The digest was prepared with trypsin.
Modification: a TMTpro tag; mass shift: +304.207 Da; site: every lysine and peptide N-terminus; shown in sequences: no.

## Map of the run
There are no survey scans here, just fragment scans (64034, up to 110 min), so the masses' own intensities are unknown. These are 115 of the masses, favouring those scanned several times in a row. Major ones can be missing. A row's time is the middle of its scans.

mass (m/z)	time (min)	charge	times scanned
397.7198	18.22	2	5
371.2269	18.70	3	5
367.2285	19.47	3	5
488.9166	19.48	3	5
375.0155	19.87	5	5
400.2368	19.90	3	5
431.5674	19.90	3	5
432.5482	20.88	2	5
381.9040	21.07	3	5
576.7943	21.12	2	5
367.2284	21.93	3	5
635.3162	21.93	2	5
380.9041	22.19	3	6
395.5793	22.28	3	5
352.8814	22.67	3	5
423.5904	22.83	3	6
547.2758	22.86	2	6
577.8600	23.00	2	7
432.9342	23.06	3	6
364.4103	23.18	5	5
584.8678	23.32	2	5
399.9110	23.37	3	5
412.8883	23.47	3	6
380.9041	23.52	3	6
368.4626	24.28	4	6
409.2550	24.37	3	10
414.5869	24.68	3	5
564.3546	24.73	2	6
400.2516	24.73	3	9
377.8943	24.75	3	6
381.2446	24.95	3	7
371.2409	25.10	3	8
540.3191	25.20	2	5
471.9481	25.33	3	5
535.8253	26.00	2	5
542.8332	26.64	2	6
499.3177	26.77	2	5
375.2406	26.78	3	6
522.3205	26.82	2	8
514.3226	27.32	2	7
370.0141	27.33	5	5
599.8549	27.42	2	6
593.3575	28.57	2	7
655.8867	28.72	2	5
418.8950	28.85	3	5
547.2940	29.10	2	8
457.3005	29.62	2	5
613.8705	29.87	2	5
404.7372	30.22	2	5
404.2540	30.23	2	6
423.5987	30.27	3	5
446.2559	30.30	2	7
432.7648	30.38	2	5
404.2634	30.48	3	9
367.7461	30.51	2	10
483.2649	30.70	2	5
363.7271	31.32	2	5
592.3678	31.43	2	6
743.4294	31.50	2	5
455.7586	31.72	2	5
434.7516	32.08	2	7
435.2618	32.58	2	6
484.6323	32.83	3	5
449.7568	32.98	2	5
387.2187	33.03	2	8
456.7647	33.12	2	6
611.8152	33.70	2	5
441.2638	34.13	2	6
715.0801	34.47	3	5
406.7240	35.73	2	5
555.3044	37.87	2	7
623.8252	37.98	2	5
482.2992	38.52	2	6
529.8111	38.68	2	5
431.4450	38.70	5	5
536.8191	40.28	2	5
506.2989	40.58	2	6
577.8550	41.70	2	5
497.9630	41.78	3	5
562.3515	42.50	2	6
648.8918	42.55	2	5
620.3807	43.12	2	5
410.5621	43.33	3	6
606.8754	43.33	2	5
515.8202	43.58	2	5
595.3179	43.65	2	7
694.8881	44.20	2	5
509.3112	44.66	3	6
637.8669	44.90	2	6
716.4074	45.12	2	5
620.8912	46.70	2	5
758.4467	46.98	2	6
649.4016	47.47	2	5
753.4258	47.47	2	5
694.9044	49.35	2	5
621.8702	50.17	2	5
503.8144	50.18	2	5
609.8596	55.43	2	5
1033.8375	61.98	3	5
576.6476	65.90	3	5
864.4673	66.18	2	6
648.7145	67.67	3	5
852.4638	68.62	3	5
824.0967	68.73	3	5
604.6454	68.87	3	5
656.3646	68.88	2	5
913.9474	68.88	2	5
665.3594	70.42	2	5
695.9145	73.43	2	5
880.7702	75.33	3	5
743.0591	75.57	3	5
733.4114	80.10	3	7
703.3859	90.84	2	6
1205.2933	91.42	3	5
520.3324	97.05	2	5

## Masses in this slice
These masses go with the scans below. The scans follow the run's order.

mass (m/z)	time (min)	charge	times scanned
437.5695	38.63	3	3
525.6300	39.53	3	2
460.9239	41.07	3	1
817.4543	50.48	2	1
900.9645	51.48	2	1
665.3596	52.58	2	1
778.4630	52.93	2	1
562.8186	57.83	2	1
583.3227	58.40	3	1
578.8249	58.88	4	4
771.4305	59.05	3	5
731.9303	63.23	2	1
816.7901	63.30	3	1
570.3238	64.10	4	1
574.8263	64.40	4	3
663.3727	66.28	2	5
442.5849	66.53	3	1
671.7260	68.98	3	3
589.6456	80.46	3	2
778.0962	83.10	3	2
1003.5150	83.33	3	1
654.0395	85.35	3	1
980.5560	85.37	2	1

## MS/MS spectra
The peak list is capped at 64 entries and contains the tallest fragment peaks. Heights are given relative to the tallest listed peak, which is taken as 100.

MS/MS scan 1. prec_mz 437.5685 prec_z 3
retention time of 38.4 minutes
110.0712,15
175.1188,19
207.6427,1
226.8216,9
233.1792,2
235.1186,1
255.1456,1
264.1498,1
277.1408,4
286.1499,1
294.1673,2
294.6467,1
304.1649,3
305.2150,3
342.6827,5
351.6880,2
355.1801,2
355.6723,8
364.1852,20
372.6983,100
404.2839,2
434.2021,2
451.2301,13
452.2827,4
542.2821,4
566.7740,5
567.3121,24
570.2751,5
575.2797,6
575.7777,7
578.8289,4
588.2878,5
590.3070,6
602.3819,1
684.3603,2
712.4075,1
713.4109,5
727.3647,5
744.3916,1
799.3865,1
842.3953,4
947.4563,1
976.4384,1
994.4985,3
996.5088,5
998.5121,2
Suggested sequence: FDHRFER
Confidence in the match: confident
Fragment matches: imm H = 110.0712, y1 = 175.1188, y2-H2O = 286.1499, int. HR = 294.1673, y2 = 304.1649, whole tag = 305.2150, y5-NH3^2 = 364.1852, y5^2 = 372.6983, y3-NH3 = 434.2021, y3 = 451.2301, b1 = 452.2827, b2 = 567.3121, int. HRFE = 570.2751, y4-NH3 = 590.3070, y5-NH3 = 727.3647, y5 = 744.3916, y6-NH3 = 842.3953

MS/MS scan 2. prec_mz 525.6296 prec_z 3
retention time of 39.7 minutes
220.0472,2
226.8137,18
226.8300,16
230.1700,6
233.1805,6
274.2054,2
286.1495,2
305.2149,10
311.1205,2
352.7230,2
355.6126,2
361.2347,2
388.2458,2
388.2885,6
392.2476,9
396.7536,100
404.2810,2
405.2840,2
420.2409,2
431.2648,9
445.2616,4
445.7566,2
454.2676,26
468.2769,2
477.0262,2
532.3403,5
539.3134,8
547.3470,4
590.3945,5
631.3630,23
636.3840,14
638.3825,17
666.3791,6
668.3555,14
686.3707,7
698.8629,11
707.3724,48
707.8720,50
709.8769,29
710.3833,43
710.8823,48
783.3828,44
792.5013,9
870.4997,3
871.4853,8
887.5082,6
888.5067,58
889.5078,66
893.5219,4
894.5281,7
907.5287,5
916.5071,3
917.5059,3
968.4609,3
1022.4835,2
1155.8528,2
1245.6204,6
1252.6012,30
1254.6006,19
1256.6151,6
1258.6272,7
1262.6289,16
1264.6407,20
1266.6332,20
Suggested sequence: SFEN(deam)ANKR
Confidence in the match: confident
Fragment matches: whole tag = 305.2149, y3-NH3^2 = 352.7230, y3^2 = 361.2347, b1 = 392.2476, y4^2 = 396.7536, y5-NH3^2 = 445.7566, y5^2 = 454.2676, b2 = 539.3134, y2-NH3 = 590.3945, b3 = 668.3555, b4 = 783.3828, y4 = 792.5013, y5 = 907.5287, b6 = 968.4609

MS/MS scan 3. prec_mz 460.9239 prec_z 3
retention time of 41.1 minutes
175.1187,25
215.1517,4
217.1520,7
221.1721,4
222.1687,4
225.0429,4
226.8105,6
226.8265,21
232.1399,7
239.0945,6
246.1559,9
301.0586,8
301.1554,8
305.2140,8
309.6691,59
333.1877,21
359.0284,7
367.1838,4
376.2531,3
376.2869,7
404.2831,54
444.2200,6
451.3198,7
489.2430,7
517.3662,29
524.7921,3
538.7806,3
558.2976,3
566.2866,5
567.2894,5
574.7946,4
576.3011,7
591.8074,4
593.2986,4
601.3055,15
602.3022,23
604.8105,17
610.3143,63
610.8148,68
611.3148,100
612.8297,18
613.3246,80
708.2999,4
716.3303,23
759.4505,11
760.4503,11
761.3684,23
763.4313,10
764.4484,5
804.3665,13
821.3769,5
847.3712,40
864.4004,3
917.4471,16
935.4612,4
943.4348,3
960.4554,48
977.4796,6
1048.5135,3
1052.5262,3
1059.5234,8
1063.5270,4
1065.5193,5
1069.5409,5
Suggested sequence: VIMDRETGR
Confidence in the match: confident
Fragment matches: y1 = 175.1187, y2 = 232.1399, y5-NH3^2 = 301.1554, whole tag = 305.2140, y5^2 = 309.6691, y3 = 333.1877, y6^2 = 367.1838, a1 = 376.2869, b1 = 404.2831, y4-H2O = 444.2200, y8^2 = 489.2430, b2 = 517.3662, b6^2 = 524.7921, y5-NH3 = 601.3055, y6-NH3 = 716.3303, b4 = 763.4313, y7-NH3 = 847.3712, y7 = 864.4004, y8-NH3 = 960.4554, y8 = 977.4796

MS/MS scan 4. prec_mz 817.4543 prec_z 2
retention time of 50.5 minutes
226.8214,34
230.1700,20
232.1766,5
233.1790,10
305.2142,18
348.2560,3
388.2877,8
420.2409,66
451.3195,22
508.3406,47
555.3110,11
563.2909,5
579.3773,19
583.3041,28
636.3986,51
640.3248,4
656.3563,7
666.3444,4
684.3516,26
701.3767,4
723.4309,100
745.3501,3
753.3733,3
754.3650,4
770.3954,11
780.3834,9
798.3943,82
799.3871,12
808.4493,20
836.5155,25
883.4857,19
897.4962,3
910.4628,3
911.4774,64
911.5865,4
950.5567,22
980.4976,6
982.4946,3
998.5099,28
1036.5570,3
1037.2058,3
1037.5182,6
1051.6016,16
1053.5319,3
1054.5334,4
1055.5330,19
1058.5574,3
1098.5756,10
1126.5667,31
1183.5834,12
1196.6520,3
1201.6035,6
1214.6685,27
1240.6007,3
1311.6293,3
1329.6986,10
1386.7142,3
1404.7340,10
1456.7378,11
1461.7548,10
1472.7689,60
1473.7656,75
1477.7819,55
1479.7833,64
Suggested sequence: DYTNISGAGK
Confidence in the match: confident
Fragment matches: whole tag = 305.2142, b1 = 420.2409, y1 = 451.3195, y2 = 508.3406, a2 = 555.3110, y3 = 579.3773, b2 = 583.3041, y4 = 636.3986, a3 = 656.3563, b3-H2O = 666.3444, b3 = 684.3516, y5 = 723.4309, a4 = 770.3954, b4-H2O = 780.3834, b4 = 798.3943, precursor-H2O^2 = 808.4493, y6 = 836.5155, a5 = 883.4857, b5 = 911.4774, y7 = 950.5567, b6-H2O = 980.4976, b6 = 998.5099, b7-H2O = 1037.5182, y8 = 1051.6016, b7 = 1055.5330, a8 = 1098.5756, b8 = 1126.5667, b9 = 1183.5834, y9-H2O = 1196.6520, y9 = 1214.6685

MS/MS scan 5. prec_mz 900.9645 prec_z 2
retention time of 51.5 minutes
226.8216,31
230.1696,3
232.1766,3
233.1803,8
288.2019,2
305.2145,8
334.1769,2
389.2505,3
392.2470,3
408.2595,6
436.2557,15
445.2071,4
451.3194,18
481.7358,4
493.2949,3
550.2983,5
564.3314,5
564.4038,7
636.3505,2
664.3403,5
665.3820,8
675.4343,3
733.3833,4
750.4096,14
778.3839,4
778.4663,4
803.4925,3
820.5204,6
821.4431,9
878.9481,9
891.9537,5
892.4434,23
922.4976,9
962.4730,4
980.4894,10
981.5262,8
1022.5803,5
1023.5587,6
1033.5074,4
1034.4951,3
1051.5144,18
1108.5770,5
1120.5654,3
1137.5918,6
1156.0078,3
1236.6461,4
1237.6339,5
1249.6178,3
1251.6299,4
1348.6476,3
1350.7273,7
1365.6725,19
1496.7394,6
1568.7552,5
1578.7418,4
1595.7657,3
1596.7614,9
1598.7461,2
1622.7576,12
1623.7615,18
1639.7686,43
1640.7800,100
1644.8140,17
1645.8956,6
Suggested sequence: MNNNTTAPTYTLR
Confidence in the match: confident
Fragment matches: y2 = 288.2019, whole tag = 305.2145, y3 = 389.2505, a1 = 408.2595, b1 = 436.2557, b2 = 550.2983, a3 = 636.3505, b3 = 664.3403, y6-NH3 = 733.3833, y6 = 750.4096, b4 = 778.3839, y7 = 821.4431, precursor-H2O^2 = 891.9537, precursor-NH3^2 = 892.4434, y8 = 922.4976, b6-H2O = 962.4730, b6 = 980.4894, y9 = 1023.5587, b7-H2O = 1033.5074, b7-NH3 = 1034.4951, b7 = 1051.5144, y10-NH3 = 1120.5654, y10 = 1137.5918, b9 = 1249.6178, y11 = 1251.6299, y12-NH3 = 1348.6476, y12 = 1365.6725
Looks chimeric with: STATLSDQQIK, charge 2, m/z 900.52; its peaks: y1 = 451.3194, b2 = 493.2949, b3 = 564.3314, y2 = 564.4038, b4 = 665.3820, b5 = 778.4663, y4 = 820.5204, y6 = 1022.5803, b8 = 1108.5770, b9 = 1236.6461

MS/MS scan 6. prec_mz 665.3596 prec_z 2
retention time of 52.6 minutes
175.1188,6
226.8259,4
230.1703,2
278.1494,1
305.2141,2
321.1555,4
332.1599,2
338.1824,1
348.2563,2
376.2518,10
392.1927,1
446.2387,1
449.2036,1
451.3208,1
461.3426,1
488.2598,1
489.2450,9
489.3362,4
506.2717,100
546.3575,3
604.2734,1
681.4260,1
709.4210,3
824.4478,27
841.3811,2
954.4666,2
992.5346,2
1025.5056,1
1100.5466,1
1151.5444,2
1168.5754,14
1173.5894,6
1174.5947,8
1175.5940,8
Suggested sequence: AIGYDPAYR
Confidence in the match: confident
Fragment matches: y1 = 175.1188, whole tag = 305.2141, y2-NH3 = 321.1555, int. PAY = 332.1599, y2 = 338.1824, a1 = 348.2563, b1 = 376.2518, y3-NH3 = 392.1927, int. IGYD = 449.2036, a2 = 461.3426, y4-H2O = 488.2598, y4-NH3 = 489.2450, b2 = 489.3362, y4 = 506.2717, b3 = 546.3575, y5-NH3 = 604.2734, a4 = 681.4260, b4 = 709.4210, b5 = 824.4478, y7 = 841.3811, y8 = 954.4666, b7 = 992.5346

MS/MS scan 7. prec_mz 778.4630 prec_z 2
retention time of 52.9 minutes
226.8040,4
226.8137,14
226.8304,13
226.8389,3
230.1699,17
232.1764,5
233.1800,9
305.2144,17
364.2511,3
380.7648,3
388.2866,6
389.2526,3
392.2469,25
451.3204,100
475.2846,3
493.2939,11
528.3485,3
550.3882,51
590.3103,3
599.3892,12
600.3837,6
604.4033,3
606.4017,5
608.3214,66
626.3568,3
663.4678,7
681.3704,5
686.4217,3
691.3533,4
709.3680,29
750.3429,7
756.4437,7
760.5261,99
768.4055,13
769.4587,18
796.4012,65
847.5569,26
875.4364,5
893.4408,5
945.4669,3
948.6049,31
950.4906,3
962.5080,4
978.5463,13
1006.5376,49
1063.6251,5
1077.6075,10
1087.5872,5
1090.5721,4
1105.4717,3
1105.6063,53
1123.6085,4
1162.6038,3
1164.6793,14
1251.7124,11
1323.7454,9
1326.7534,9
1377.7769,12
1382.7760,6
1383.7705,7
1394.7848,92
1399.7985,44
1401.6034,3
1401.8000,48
Suggested sequence: STDTSPLVK
Confidence in the match: confident
Fragment matches: whole tag = 305.2144, a1 = 364.2511, y4^2 = 380.7648, b1 = 392.2469, y1 = 451.3204, b2-H2O = 475.2846, b2 = 493.2939, y2 = 550.3882, b3-H2O = 590.3103, b3 = 608.3214, y3 = 663.4678, a4 = 681.3704, b4-H2O = 691.3533, b4 = 709.3680, y4 = 760.5261, a5 = 768.4055, precursor-H2O^2 = 769.4587, b5 = 796.4012, y5 = 847.5569, b6-H2O = 875.4364, y6 = 948.6049, a7 = 978.5463, b7 = 1006.5376, y7 = 1063.6251, a8 = 1077.6075, b8-H2O = 1087.5872, b8 = 1105.6063, y8 = 1164.6793

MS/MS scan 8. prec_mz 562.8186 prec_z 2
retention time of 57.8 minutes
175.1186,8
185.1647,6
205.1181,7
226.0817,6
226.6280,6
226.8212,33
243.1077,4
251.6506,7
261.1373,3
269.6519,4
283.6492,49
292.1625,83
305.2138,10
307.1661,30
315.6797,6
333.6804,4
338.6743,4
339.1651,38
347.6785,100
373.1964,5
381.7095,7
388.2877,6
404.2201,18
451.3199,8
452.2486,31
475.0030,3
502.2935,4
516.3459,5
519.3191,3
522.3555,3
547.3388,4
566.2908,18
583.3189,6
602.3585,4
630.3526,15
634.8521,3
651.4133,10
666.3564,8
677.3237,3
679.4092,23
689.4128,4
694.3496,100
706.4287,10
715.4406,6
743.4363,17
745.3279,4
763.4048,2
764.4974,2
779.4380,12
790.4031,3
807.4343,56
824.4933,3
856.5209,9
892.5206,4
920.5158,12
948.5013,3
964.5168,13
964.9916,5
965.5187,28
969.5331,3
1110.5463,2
Suggested sequence: M(ox)NQLLVS
Confidence in the match: fairly confident
Fragment matches: y2 = 205.1181, whole tag = 305.2138, b1 = 452.2486, b2-CH4SO = 502.2935, b2 = 566.2908, b3-CH4SO = 630.3526, a3 = 666.3564, b3-NH3 = 677.3237, b3 = 694.3496, b4-CH4SO = 743.4363, a4 = 779.4380, b4-NH3 = 790.4031, b4 = 807.4343, b5-CH4SO = 856.5209, a5 = 892.5206, b5 = 920.5158

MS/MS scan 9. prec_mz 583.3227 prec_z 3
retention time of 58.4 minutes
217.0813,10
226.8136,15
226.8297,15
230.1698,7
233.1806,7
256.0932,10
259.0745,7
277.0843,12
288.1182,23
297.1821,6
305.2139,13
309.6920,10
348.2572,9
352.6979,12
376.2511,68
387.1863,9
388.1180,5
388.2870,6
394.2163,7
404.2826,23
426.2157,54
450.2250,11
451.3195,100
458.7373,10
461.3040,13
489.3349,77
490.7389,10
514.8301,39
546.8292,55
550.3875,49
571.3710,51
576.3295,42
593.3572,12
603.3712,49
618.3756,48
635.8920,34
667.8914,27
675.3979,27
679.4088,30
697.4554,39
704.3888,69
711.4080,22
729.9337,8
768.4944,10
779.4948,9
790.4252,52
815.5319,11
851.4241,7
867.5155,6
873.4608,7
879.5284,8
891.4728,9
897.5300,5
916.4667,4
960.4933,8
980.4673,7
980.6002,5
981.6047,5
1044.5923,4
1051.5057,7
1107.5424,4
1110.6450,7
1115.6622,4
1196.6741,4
Suggested sequence: VGDQM(ox)EAFVK
Confidence in the match: confident
Fragment matches: whole tag = 305.2139, b1 = 404.2826, y1 = 451.3195, b2 = 461.3040, y2 = 550.3875, b3 = 576.3295, y3 = 697.4554, b4 = 704.3888, y4 = 768.4944, b5 = 851.4241, y5-H2O = 879.5284, y5 = 897.5300, b6-CH4SO = 916.4667, b6 = 980.4673, b7 = 1051.5057

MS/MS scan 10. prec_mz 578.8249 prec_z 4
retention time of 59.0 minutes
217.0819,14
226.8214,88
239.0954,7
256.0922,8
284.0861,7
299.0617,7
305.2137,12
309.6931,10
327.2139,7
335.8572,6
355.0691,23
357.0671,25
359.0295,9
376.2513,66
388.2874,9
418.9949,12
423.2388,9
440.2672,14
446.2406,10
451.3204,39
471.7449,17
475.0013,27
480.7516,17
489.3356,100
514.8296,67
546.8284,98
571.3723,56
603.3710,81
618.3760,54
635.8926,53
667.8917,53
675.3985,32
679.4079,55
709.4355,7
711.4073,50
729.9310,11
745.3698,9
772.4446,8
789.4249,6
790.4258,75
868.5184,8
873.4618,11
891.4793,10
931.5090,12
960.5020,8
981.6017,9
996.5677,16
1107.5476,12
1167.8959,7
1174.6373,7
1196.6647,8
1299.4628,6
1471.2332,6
Suggested sequence: ALEGDTSEIGRPAIM(ox)K
Confidence in the match: confident
Fragment matches: int. DT = 217.0819, whole tag = 305.2137, int. IGR = 327.2139, b1 = 376.2513, y5^2 = 440.2672, y1 = 451.3204, b2 = 489.3356, y7-CH4SO^2 = 514.8296, y7^2 = 546.8284, y8-CH4SO^2 = 571.3723, y8^2 = 603.3710, b3 = 618.3760, y9-CH4SO^2 = 635.8926, y9^2 = 667.8917, b4 = 675.3985, y10-CH4SO^2 = 679.4079, y10^2 = 711.4073, b5 = 790.4258, b6-H2O = 873.4618, b6 = 891.4793, b7-H2O = 960.5020, b8 = 1107.5476

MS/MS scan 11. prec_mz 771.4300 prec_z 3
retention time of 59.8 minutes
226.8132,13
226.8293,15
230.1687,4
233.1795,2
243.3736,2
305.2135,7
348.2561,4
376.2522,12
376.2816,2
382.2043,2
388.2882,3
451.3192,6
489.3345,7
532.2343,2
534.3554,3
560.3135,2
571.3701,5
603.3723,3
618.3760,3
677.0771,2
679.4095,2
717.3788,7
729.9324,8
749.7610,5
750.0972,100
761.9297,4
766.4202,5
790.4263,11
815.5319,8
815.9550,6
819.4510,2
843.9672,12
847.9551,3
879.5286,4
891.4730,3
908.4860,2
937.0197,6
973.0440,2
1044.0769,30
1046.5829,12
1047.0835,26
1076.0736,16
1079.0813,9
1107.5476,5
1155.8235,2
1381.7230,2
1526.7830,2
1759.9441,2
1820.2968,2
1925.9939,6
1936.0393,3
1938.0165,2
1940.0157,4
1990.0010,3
Same neutral mass as scan 10, at another charge. Recurring here: that scan's b1, b2, b3, b5, b6, b8, y1 and y8^2.
Suggested sequence: ALEGDTSEIGRPAIM(ox)K
Confidence in the match: confident
Fragment matches: whole tag = 305.2135, a1 = 348.2561, b1 = 376.2522, y1 = 451.3192, b2 = 489.3345, y2-CH4SO = 534.3554, y8-CH4SO^2 = 571.3701, y8^2 = 603.3723, b3 = 618.3760, b11^2 = 717.3788, y11-CH4SO^2 = 729.9324, precursor-CH4SO^3 = 750.0972, y11^2 = 761.9297, b5 = 790.4263, y5-CH4SO = 815.5319, y13-CH4SO^2 = 815.9550, y12^2 = 819.4510, y13^2 = 847.9551, y5 = 879.5286, b6 = 891.4730, b8 = 1107.5476, y14-CH4SO = 1759.9441

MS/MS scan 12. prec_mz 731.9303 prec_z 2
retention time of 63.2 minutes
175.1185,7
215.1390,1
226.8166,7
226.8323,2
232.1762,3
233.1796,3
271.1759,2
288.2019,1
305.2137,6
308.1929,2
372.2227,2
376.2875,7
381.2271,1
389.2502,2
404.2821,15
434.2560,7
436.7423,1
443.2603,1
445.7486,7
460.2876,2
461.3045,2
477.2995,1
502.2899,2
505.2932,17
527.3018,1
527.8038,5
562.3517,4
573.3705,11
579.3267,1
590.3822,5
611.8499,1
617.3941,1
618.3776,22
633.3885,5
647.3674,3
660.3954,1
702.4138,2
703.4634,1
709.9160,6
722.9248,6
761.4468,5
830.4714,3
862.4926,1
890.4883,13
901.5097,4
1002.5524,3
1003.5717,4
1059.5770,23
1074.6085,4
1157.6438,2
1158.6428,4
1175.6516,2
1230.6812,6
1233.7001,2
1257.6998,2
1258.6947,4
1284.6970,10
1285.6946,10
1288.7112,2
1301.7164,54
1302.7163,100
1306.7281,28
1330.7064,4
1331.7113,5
Suggested sequence: VGTAQELATLR
Confidence in the match: confident
Fragment matches: y1 = 175.1185, y2-NH3 = 271.1759, y2 = 288.2019, whole tag = 305.2137, y3-NH3 = 372.2227, a1 = 376.2875, y3 = 389.2502, b1 = 404.2821, y4-NH3 = 443.2603, y4 = 460.2876, b2 = 461.3045, b3 = 562.3517, y5 = 573.3705, b4 = 633.3885, y6 = 702.4138, precursor-H2O^2 = 722.9248, b5 = 761.4468, y7 = 830.4714, a6 = 862.4926, b6 = 890.4883, y8 = 901.5097, y9 = 1002.5524, b7 = 1003.5717, y10 = 1059.5770, b8 = 1074.6085, b9-H2O = 1157.6438, b9 = 1175.6516

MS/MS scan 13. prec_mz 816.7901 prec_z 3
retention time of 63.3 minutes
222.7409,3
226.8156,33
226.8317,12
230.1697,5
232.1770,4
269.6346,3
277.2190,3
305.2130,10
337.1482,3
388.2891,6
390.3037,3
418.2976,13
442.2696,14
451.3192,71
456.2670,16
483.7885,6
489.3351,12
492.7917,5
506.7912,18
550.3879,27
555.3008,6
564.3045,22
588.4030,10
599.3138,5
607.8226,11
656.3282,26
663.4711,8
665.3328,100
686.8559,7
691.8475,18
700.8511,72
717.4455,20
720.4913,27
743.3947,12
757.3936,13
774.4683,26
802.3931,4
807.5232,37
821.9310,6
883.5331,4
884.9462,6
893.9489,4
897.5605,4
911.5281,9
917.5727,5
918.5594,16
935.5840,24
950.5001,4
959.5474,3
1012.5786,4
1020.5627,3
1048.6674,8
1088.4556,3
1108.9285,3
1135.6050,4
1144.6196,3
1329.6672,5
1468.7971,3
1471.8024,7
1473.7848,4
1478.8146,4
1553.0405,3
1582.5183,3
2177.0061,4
Suggested sequence: IAVEGHTDSDAIQSGLVK
Confidence in the match: confident
Fragment matches: whole tag = 305.2130, a1 = 390.3037, b1 = 418.2976, y1 = 451.3192, b6^2 = 456.2670, b2 = 489.3351, b7^2 = 506.7912, y2 = 550.3879, b8-H2O^2 = 555.3008, b8^2 = 564.3045, b3 = 588.4030, b9^2 = 607.8226, b10-H2O^2 = 656.3282, y3 = 663.4711, b10^2 = 665.3328, b11-H2O^2 = 691.8475, b11^2 = 700.8511, b4 = 717.4455, y4 = 720.4913, b12^2 = 757.3936, b5 = 774.4683, y5 = 807.5232, a6 = 883.5331, b6 = 911.5281, y6-H2O = 917.5727, y6-NH3 = 918.5594, y6 = 935.5840, b7 = 1012.5786, y7 = 1048.6674, b10 = 1329.6672

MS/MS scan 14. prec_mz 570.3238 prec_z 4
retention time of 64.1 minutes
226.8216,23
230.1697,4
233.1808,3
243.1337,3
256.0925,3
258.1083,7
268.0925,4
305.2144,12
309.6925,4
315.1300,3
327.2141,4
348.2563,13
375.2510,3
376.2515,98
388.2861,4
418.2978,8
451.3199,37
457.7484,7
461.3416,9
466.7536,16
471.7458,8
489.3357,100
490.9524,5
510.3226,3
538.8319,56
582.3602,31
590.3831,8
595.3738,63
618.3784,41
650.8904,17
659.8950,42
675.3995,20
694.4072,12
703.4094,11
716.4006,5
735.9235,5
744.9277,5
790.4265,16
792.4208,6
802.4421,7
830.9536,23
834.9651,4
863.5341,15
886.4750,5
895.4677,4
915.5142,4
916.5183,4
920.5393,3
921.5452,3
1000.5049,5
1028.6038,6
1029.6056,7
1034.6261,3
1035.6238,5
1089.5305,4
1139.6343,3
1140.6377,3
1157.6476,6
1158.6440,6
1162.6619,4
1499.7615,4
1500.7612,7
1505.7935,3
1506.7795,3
Suggested sequence: unidentified

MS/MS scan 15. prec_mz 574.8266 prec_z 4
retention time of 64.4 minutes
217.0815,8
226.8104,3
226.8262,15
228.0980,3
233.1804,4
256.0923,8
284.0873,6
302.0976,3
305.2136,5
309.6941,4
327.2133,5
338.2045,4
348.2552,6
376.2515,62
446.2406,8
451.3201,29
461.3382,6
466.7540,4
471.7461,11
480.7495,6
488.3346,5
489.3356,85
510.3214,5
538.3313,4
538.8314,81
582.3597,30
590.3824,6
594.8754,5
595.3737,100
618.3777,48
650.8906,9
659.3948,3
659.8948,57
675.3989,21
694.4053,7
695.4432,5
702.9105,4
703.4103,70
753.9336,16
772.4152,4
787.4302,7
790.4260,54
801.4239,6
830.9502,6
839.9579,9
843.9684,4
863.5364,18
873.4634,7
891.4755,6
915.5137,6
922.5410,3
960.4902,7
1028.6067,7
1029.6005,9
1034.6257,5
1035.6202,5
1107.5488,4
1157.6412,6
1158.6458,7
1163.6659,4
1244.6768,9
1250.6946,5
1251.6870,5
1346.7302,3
Compared with scan 11, this peptide measures about 15.99 Da lighter. The peaks in common include scan 11's b1, b2, b3, b5, b6, b8 and y1. Shifted by that mass, divided by the ion's charge: scan 11's y5 to 863.5364, y8^2 to 595.3737, y11^2 to 753.9336, y13^2 to 839.9579.
Suggested sequence: ALEGDTSEIGRPAIMK
Confidence in the match: confident
Fragment matches: int. DT = 217.0815, int. EGD-H2O = 284.0873, int. EGD = 302.0976, whole tag = 305.2136, int. IGR = 327.2133, a1 = 348.2552, b1 = 376.2515, y1 = 451.3201, a2 = 461.3382, b2 = 489.3356, y6^2 = 510.3214, y7^2 = 538.8314, y2 = 582.3597, a3 = 590.3824, y8^2 = 595.3737, b3 = 618.3777, y9-H2O^2 = 650.8906, y9^2 = 659.8948, b4 = 675.3989, y10-H2O^2 = 694.4053, y3 = 695.4432, y10^2 = 703.4103, y11^2 = 753.9336, b5-H2O = 772.4152, b5 = 790.4260, b13^2 = 801.4239, y13-H2O^2 = 830.9502, y13^2 = 839.9579, y5 = 863.5364, b6-H2O = 873.4634, b6 = 891.4755, b7-H2O = 960.4902, b8 = 1107.5488

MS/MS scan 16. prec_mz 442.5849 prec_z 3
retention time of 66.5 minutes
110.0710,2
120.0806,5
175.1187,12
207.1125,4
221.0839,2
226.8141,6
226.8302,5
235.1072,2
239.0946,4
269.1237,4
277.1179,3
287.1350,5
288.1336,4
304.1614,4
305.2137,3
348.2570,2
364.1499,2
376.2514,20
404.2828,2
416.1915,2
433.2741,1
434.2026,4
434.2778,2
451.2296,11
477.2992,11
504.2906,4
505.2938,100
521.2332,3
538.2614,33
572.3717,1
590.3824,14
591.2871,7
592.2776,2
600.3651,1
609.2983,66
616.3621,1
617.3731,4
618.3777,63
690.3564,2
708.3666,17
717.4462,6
Suggested sequence: AEIVASFER
Confidence in the match: confident
Fragment matches: imm F = 120.0806, y1 = 175.1187, int. SF-CO = 207.1125, int. SF = 235.1072, int. FE = 277.1179, y2-NH3 = 287.1350, y2 = 304.1614, whole tag = 305.2137, a1 = 348.2570, int. SFE = 364.1499, b1 = 376.2514, y3-NH3 = 434.2026, y3 = 451.2296, a2 = 477.2992, b2 = 505.2938, y4-NH3 = 521.2332, y4 = 538.2614, a3 = 590.3824, y5-H2O = 591.2871, y5-NH3 = 592.2776, b3-H2O = 600.3651, y5 = 609.2983, b3 = 618.3777, y6-H2O = 690.3564, y6 = 708.3666, b4 = 717.4462

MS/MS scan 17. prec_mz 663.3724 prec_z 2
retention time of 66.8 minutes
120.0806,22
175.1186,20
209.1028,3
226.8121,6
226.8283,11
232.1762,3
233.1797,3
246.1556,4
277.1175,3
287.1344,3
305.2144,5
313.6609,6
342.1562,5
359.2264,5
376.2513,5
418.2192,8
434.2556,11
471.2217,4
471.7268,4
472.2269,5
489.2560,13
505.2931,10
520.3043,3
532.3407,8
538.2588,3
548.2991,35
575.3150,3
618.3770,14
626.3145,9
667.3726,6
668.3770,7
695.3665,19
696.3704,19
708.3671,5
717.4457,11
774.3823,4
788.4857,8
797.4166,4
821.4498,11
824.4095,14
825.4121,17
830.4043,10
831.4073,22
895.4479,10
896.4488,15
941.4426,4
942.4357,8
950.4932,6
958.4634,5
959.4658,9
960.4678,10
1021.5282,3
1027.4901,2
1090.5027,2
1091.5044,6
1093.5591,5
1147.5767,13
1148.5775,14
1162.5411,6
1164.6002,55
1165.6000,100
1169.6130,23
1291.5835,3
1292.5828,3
Same neutral mass as scan 16, at another charge and at about the same time. The peaks in common include scan 16's b1, b2, b3, b4, y1, y4 and y6.
Suggested sequence: AEIVASFER
Confidence in the match: confident
Fragment matches: imm F = 120.0806, y1 = 175.1186, y2-NH3 = 287.1344, whole tag = 305.2144, b1 = 376.2513, b2 = 505.2931, y4 = 538.2588, b3 = 618.3770, y6 = 708.3671, b4 = 717.4457, b5 = 788.4857, y7 = 821.4498, y8 = 950.4932
Looks chimeric with: ENFEAMQGFHAGWR, charge 3, m/z 661.99; its peaks: y3 = 418.2192, y4 = 489.2560, b2 = 548.2991, y5 = 626.3145, b3 = 695.3665, b4 = 824.4095, y7 = 830.4043, b5 = 895.4479, y8 = 958.4634

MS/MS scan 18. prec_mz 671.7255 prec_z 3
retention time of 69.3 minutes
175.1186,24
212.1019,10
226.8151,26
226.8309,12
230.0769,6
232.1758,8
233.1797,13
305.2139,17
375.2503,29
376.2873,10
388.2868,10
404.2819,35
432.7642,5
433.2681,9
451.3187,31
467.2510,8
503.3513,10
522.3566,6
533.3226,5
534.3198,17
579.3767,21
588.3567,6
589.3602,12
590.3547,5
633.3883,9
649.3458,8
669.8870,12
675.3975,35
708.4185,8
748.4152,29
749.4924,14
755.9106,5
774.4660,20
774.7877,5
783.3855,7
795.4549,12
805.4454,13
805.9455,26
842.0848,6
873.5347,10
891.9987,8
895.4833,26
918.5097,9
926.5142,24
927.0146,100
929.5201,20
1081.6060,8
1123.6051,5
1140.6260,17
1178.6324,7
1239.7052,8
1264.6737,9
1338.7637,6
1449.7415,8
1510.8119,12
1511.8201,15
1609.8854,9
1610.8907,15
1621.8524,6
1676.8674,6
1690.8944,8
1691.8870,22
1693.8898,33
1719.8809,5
Suggested sequence: VVGDVVFEDAAKR
Confidence in the match: confident
Fragment matches: y1 = 175.1186, whole tag = 305.2139, y4^2 = 375.2503, a1 = 376.2873, b1 = 404.2819, y5^2 = 432.7642, b2 = 503.3513, y9^2 = 669.8870, b4 = 675.3975, y4 = 749.4924, y11^2 = 755.9106, b5 = 774.4660, y12^2 = 805.4454, b6 = 873.5347, y7-NH3 = 1123.6051, y7 = 1140.6260, y8 = 1239.7052, b9 = 1264.6737, y9 = 1338.7637, y11 = 1510.8119, y11 13C = 1511.8201, y12 = 1609.8854, y12 13C = 1610.8907
Looks chimeric with: EQSVFPNLSEGAK, charge 3, m/z 672.04; its peaks: y1 = 451.3187, y2 = 522.3566, y3 = 579.3767, b3 = 649.3458, y4 = 708.4185, b4 = 748.4152, y5 = 795.4549, b5 = 895.4833

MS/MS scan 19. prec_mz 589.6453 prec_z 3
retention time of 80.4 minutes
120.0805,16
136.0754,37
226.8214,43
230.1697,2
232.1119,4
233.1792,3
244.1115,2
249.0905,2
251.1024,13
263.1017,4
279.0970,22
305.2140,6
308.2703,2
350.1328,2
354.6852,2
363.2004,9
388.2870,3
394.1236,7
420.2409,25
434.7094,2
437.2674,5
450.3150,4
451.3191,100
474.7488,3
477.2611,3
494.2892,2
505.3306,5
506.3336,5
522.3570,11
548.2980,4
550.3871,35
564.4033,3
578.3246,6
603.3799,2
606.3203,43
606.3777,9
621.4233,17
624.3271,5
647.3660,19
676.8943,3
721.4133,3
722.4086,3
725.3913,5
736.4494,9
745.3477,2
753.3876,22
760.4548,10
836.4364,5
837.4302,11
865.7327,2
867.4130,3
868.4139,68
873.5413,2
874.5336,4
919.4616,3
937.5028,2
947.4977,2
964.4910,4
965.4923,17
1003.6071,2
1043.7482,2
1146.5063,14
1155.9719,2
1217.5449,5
Suggested sequence: DWFDYDAVK
Confidence in the match: confident
Fragment matches: imm F = 120.0805, imm Y = 136.0754, int. DY-CO = 251.1024, int. FD = 263.1017, int. DY = 279.0970, whole tag = 305.2140, int. YDA = 350.1328, int. DYD = 394.1236, b1 = 420.2409, y1 = 451.3191, y2 = 550.3871, a2 = 578.3246, b2 = 606.3203, y3 = 621.4233, a3 = 725.3913, y4 = 736.4494, b3 = 753.3876, b4 = 868.4139, b6 = 1146.5063, b7 = 1217.5449

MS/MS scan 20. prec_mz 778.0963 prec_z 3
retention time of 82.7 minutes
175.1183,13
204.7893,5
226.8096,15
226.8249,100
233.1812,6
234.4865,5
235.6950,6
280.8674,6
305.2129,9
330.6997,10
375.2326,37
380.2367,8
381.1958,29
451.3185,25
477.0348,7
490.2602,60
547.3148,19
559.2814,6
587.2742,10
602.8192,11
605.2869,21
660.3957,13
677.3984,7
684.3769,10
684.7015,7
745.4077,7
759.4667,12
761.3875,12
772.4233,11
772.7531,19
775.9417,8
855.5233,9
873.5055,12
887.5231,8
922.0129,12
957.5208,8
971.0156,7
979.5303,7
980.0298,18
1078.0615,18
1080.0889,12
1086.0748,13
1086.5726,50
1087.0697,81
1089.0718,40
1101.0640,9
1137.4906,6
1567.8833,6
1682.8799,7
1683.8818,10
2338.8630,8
Suggested sequence: no reliable match

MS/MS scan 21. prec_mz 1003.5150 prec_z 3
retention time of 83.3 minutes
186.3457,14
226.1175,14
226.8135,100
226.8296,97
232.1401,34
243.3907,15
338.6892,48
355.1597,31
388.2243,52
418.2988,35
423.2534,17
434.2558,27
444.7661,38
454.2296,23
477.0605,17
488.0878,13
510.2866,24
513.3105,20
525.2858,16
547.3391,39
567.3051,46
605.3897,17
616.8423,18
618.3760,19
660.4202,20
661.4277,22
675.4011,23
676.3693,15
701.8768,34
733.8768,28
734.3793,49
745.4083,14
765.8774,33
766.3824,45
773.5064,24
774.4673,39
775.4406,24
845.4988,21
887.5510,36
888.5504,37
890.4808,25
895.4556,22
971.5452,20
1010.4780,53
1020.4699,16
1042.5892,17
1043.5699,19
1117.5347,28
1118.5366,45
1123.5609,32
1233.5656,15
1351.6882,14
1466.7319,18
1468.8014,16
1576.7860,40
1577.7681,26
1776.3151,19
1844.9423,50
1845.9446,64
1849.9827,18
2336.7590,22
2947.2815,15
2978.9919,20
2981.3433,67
Suggested sequence: AHYVLMNVEAPQEVIDELETTFR
Confidence in the match: confident
Fragment matches: b3^2 = 338.6892, int. PQE = 355.1597, b4^2 = 388.2243, b5^2 = 444.7661, int. PQEV = 454.2296, b6^2 = 510.2866, b2 = 513.3105, b7^2 = 567.3051, b8^2 = 616.8423, b3 = 676.3693, b4 = 775.4406, y7 = 895.4556, y8 = 1010.4780, y9 = 1123.5609, y13 = 1576.7860

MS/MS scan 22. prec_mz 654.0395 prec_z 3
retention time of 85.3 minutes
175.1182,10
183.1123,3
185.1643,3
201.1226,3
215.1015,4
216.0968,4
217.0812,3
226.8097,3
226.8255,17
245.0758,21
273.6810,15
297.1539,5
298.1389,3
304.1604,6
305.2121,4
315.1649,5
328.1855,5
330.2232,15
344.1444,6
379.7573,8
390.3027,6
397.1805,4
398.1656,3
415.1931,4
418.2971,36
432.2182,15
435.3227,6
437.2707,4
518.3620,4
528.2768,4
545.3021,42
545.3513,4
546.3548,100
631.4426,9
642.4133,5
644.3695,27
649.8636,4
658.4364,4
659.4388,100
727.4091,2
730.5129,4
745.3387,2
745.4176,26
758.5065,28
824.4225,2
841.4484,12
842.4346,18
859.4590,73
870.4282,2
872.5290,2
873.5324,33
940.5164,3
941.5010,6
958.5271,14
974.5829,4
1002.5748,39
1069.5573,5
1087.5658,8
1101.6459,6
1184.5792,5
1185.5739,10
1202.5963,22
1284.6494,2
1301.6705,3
Suggested sequence: IQLVDEVNTVIQER
Confidence in the match: confident
Fragment matches: y1 = 175.1182, int. TV-H2O = 183.1123, int. TV = 201.1226, int. VD = 215.1015, int. NT = 216.0968, int. DE-CO = 217.0812, int. DE = 245.0758, int. VNT-H2O = 297.1539, y2 = 304.1604, whole tag = 305.2121, int. VNT = 315.1649, int. LVD = 328.1855, int. VDE = 344.1444, a1 = 390.3027, y3-NH3 = 415.1931, b1 = 418.2971, y3 = 432.2182, a2 = 518.3620, y4-NH3 = 528.2768, y4 = 545.3021, b2 = 546.3548, a3 = 631.4426, b3-NH3 = 642.4133, y5 = 644.3695, b3 = 659.4388, y6-H2O = 727.4091, a4 = 730.5129, y6 = 745.4176, b4 = 758.5065, y7-H2O = 841.4484, y7-NH3 = 842.4346, y7 = 859.4590, b5 = 873.5324, y8-H2O = 940.5164, y8-NH3 = 941.5010, y8 = 958.5271, a6 = 974.5829, b6 = 1002.5748, y9-H2O = 1069.5573, y9 = 1087.5658, b7 = 1101.6459, y10-H2O = 1184.5792, y10-NH3 = 1185.5739, y10 = 1202.5963, y11-NH3 = 1284.6494, y11 = 1301.6705

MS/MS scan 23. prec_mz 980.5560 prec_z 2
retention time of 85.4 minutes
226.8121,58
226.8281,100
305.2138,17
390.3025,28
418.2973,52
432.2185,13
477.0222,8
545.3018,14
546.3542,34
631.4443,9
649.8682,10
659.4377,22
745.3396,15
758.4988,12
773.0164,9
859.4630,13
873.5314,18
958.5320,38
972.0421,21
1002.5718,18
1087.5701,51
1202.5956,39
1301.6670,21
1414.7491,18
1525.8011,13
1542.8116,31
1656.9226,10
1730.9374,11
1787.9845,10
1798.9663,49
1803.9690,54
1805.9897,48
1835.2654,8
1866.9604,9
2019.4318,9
The same neutral mass as scan 22, at another charge and at about the same time. Shared peaks include that scan's b6, y3, y4, y7, y8, y9, y10 and y11.
Suggested sequence: IQLVDEVNTVIQER
Confidence in the match: confident
Fragment matches: whole tag = 305.2138, a1 = 390.3025, b1 = 418.2973, y3 = 432.2185, y4 = 545.3018, b2 = 546.3542, a3 = 631.4443, b3 = 659.4377, b4 = 758.4988, y7 = 859.4630, b5 = 873.5314, y8 = 958.5320, precursor-NH3^2 = 972.0421, b6 = 1002.5718, y9 = 1087.5701, y10 = 1202.5956, y11 = 1301.6670, y12 = 1414.7491, y13 = 1542.8116

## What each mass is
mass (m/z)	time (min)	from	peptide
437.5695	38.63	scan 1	FDHRFER
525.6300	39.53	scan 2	SFEN(deam)ANKR
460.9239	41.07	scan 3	VIMDRETGR
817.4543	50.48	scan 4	DYTNISGAGK
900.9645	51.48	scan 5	MNNNTTAPTYTLR
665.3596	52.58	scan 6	AIGYDPAYR
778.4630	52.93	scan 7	STDTSPLVK
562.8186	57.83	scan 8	M(ox)NQLLVS
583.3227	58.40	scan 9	VGDQM(ox)EAFVK
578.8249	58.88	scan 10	ALEGDTSEIGRPAIM(ox)K
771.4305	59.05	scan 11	ALEGDTSEIGRPAIM(ox)K
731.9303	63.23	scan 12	VGTAQELATLR
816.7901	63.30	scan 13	IAVEGHTDSDAIQSGLVK
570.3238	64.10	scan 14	unknown
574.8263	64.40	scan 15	ALEGDTSEIGRPAIMK
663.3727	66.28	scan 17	AEIVASFER
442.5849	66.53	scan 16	AEIVASFER
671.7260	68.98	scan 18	VVGDVVFEDAAKR
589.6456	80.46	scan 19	DWFDYDAVK
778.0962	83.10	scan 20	unknown
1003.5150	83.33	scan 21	AHYVLMNVEAPQEVIDELETTFR
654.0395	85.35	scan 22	IQLVDEVNTVIQER
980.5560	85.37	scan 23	IQLVDEVNTVIQER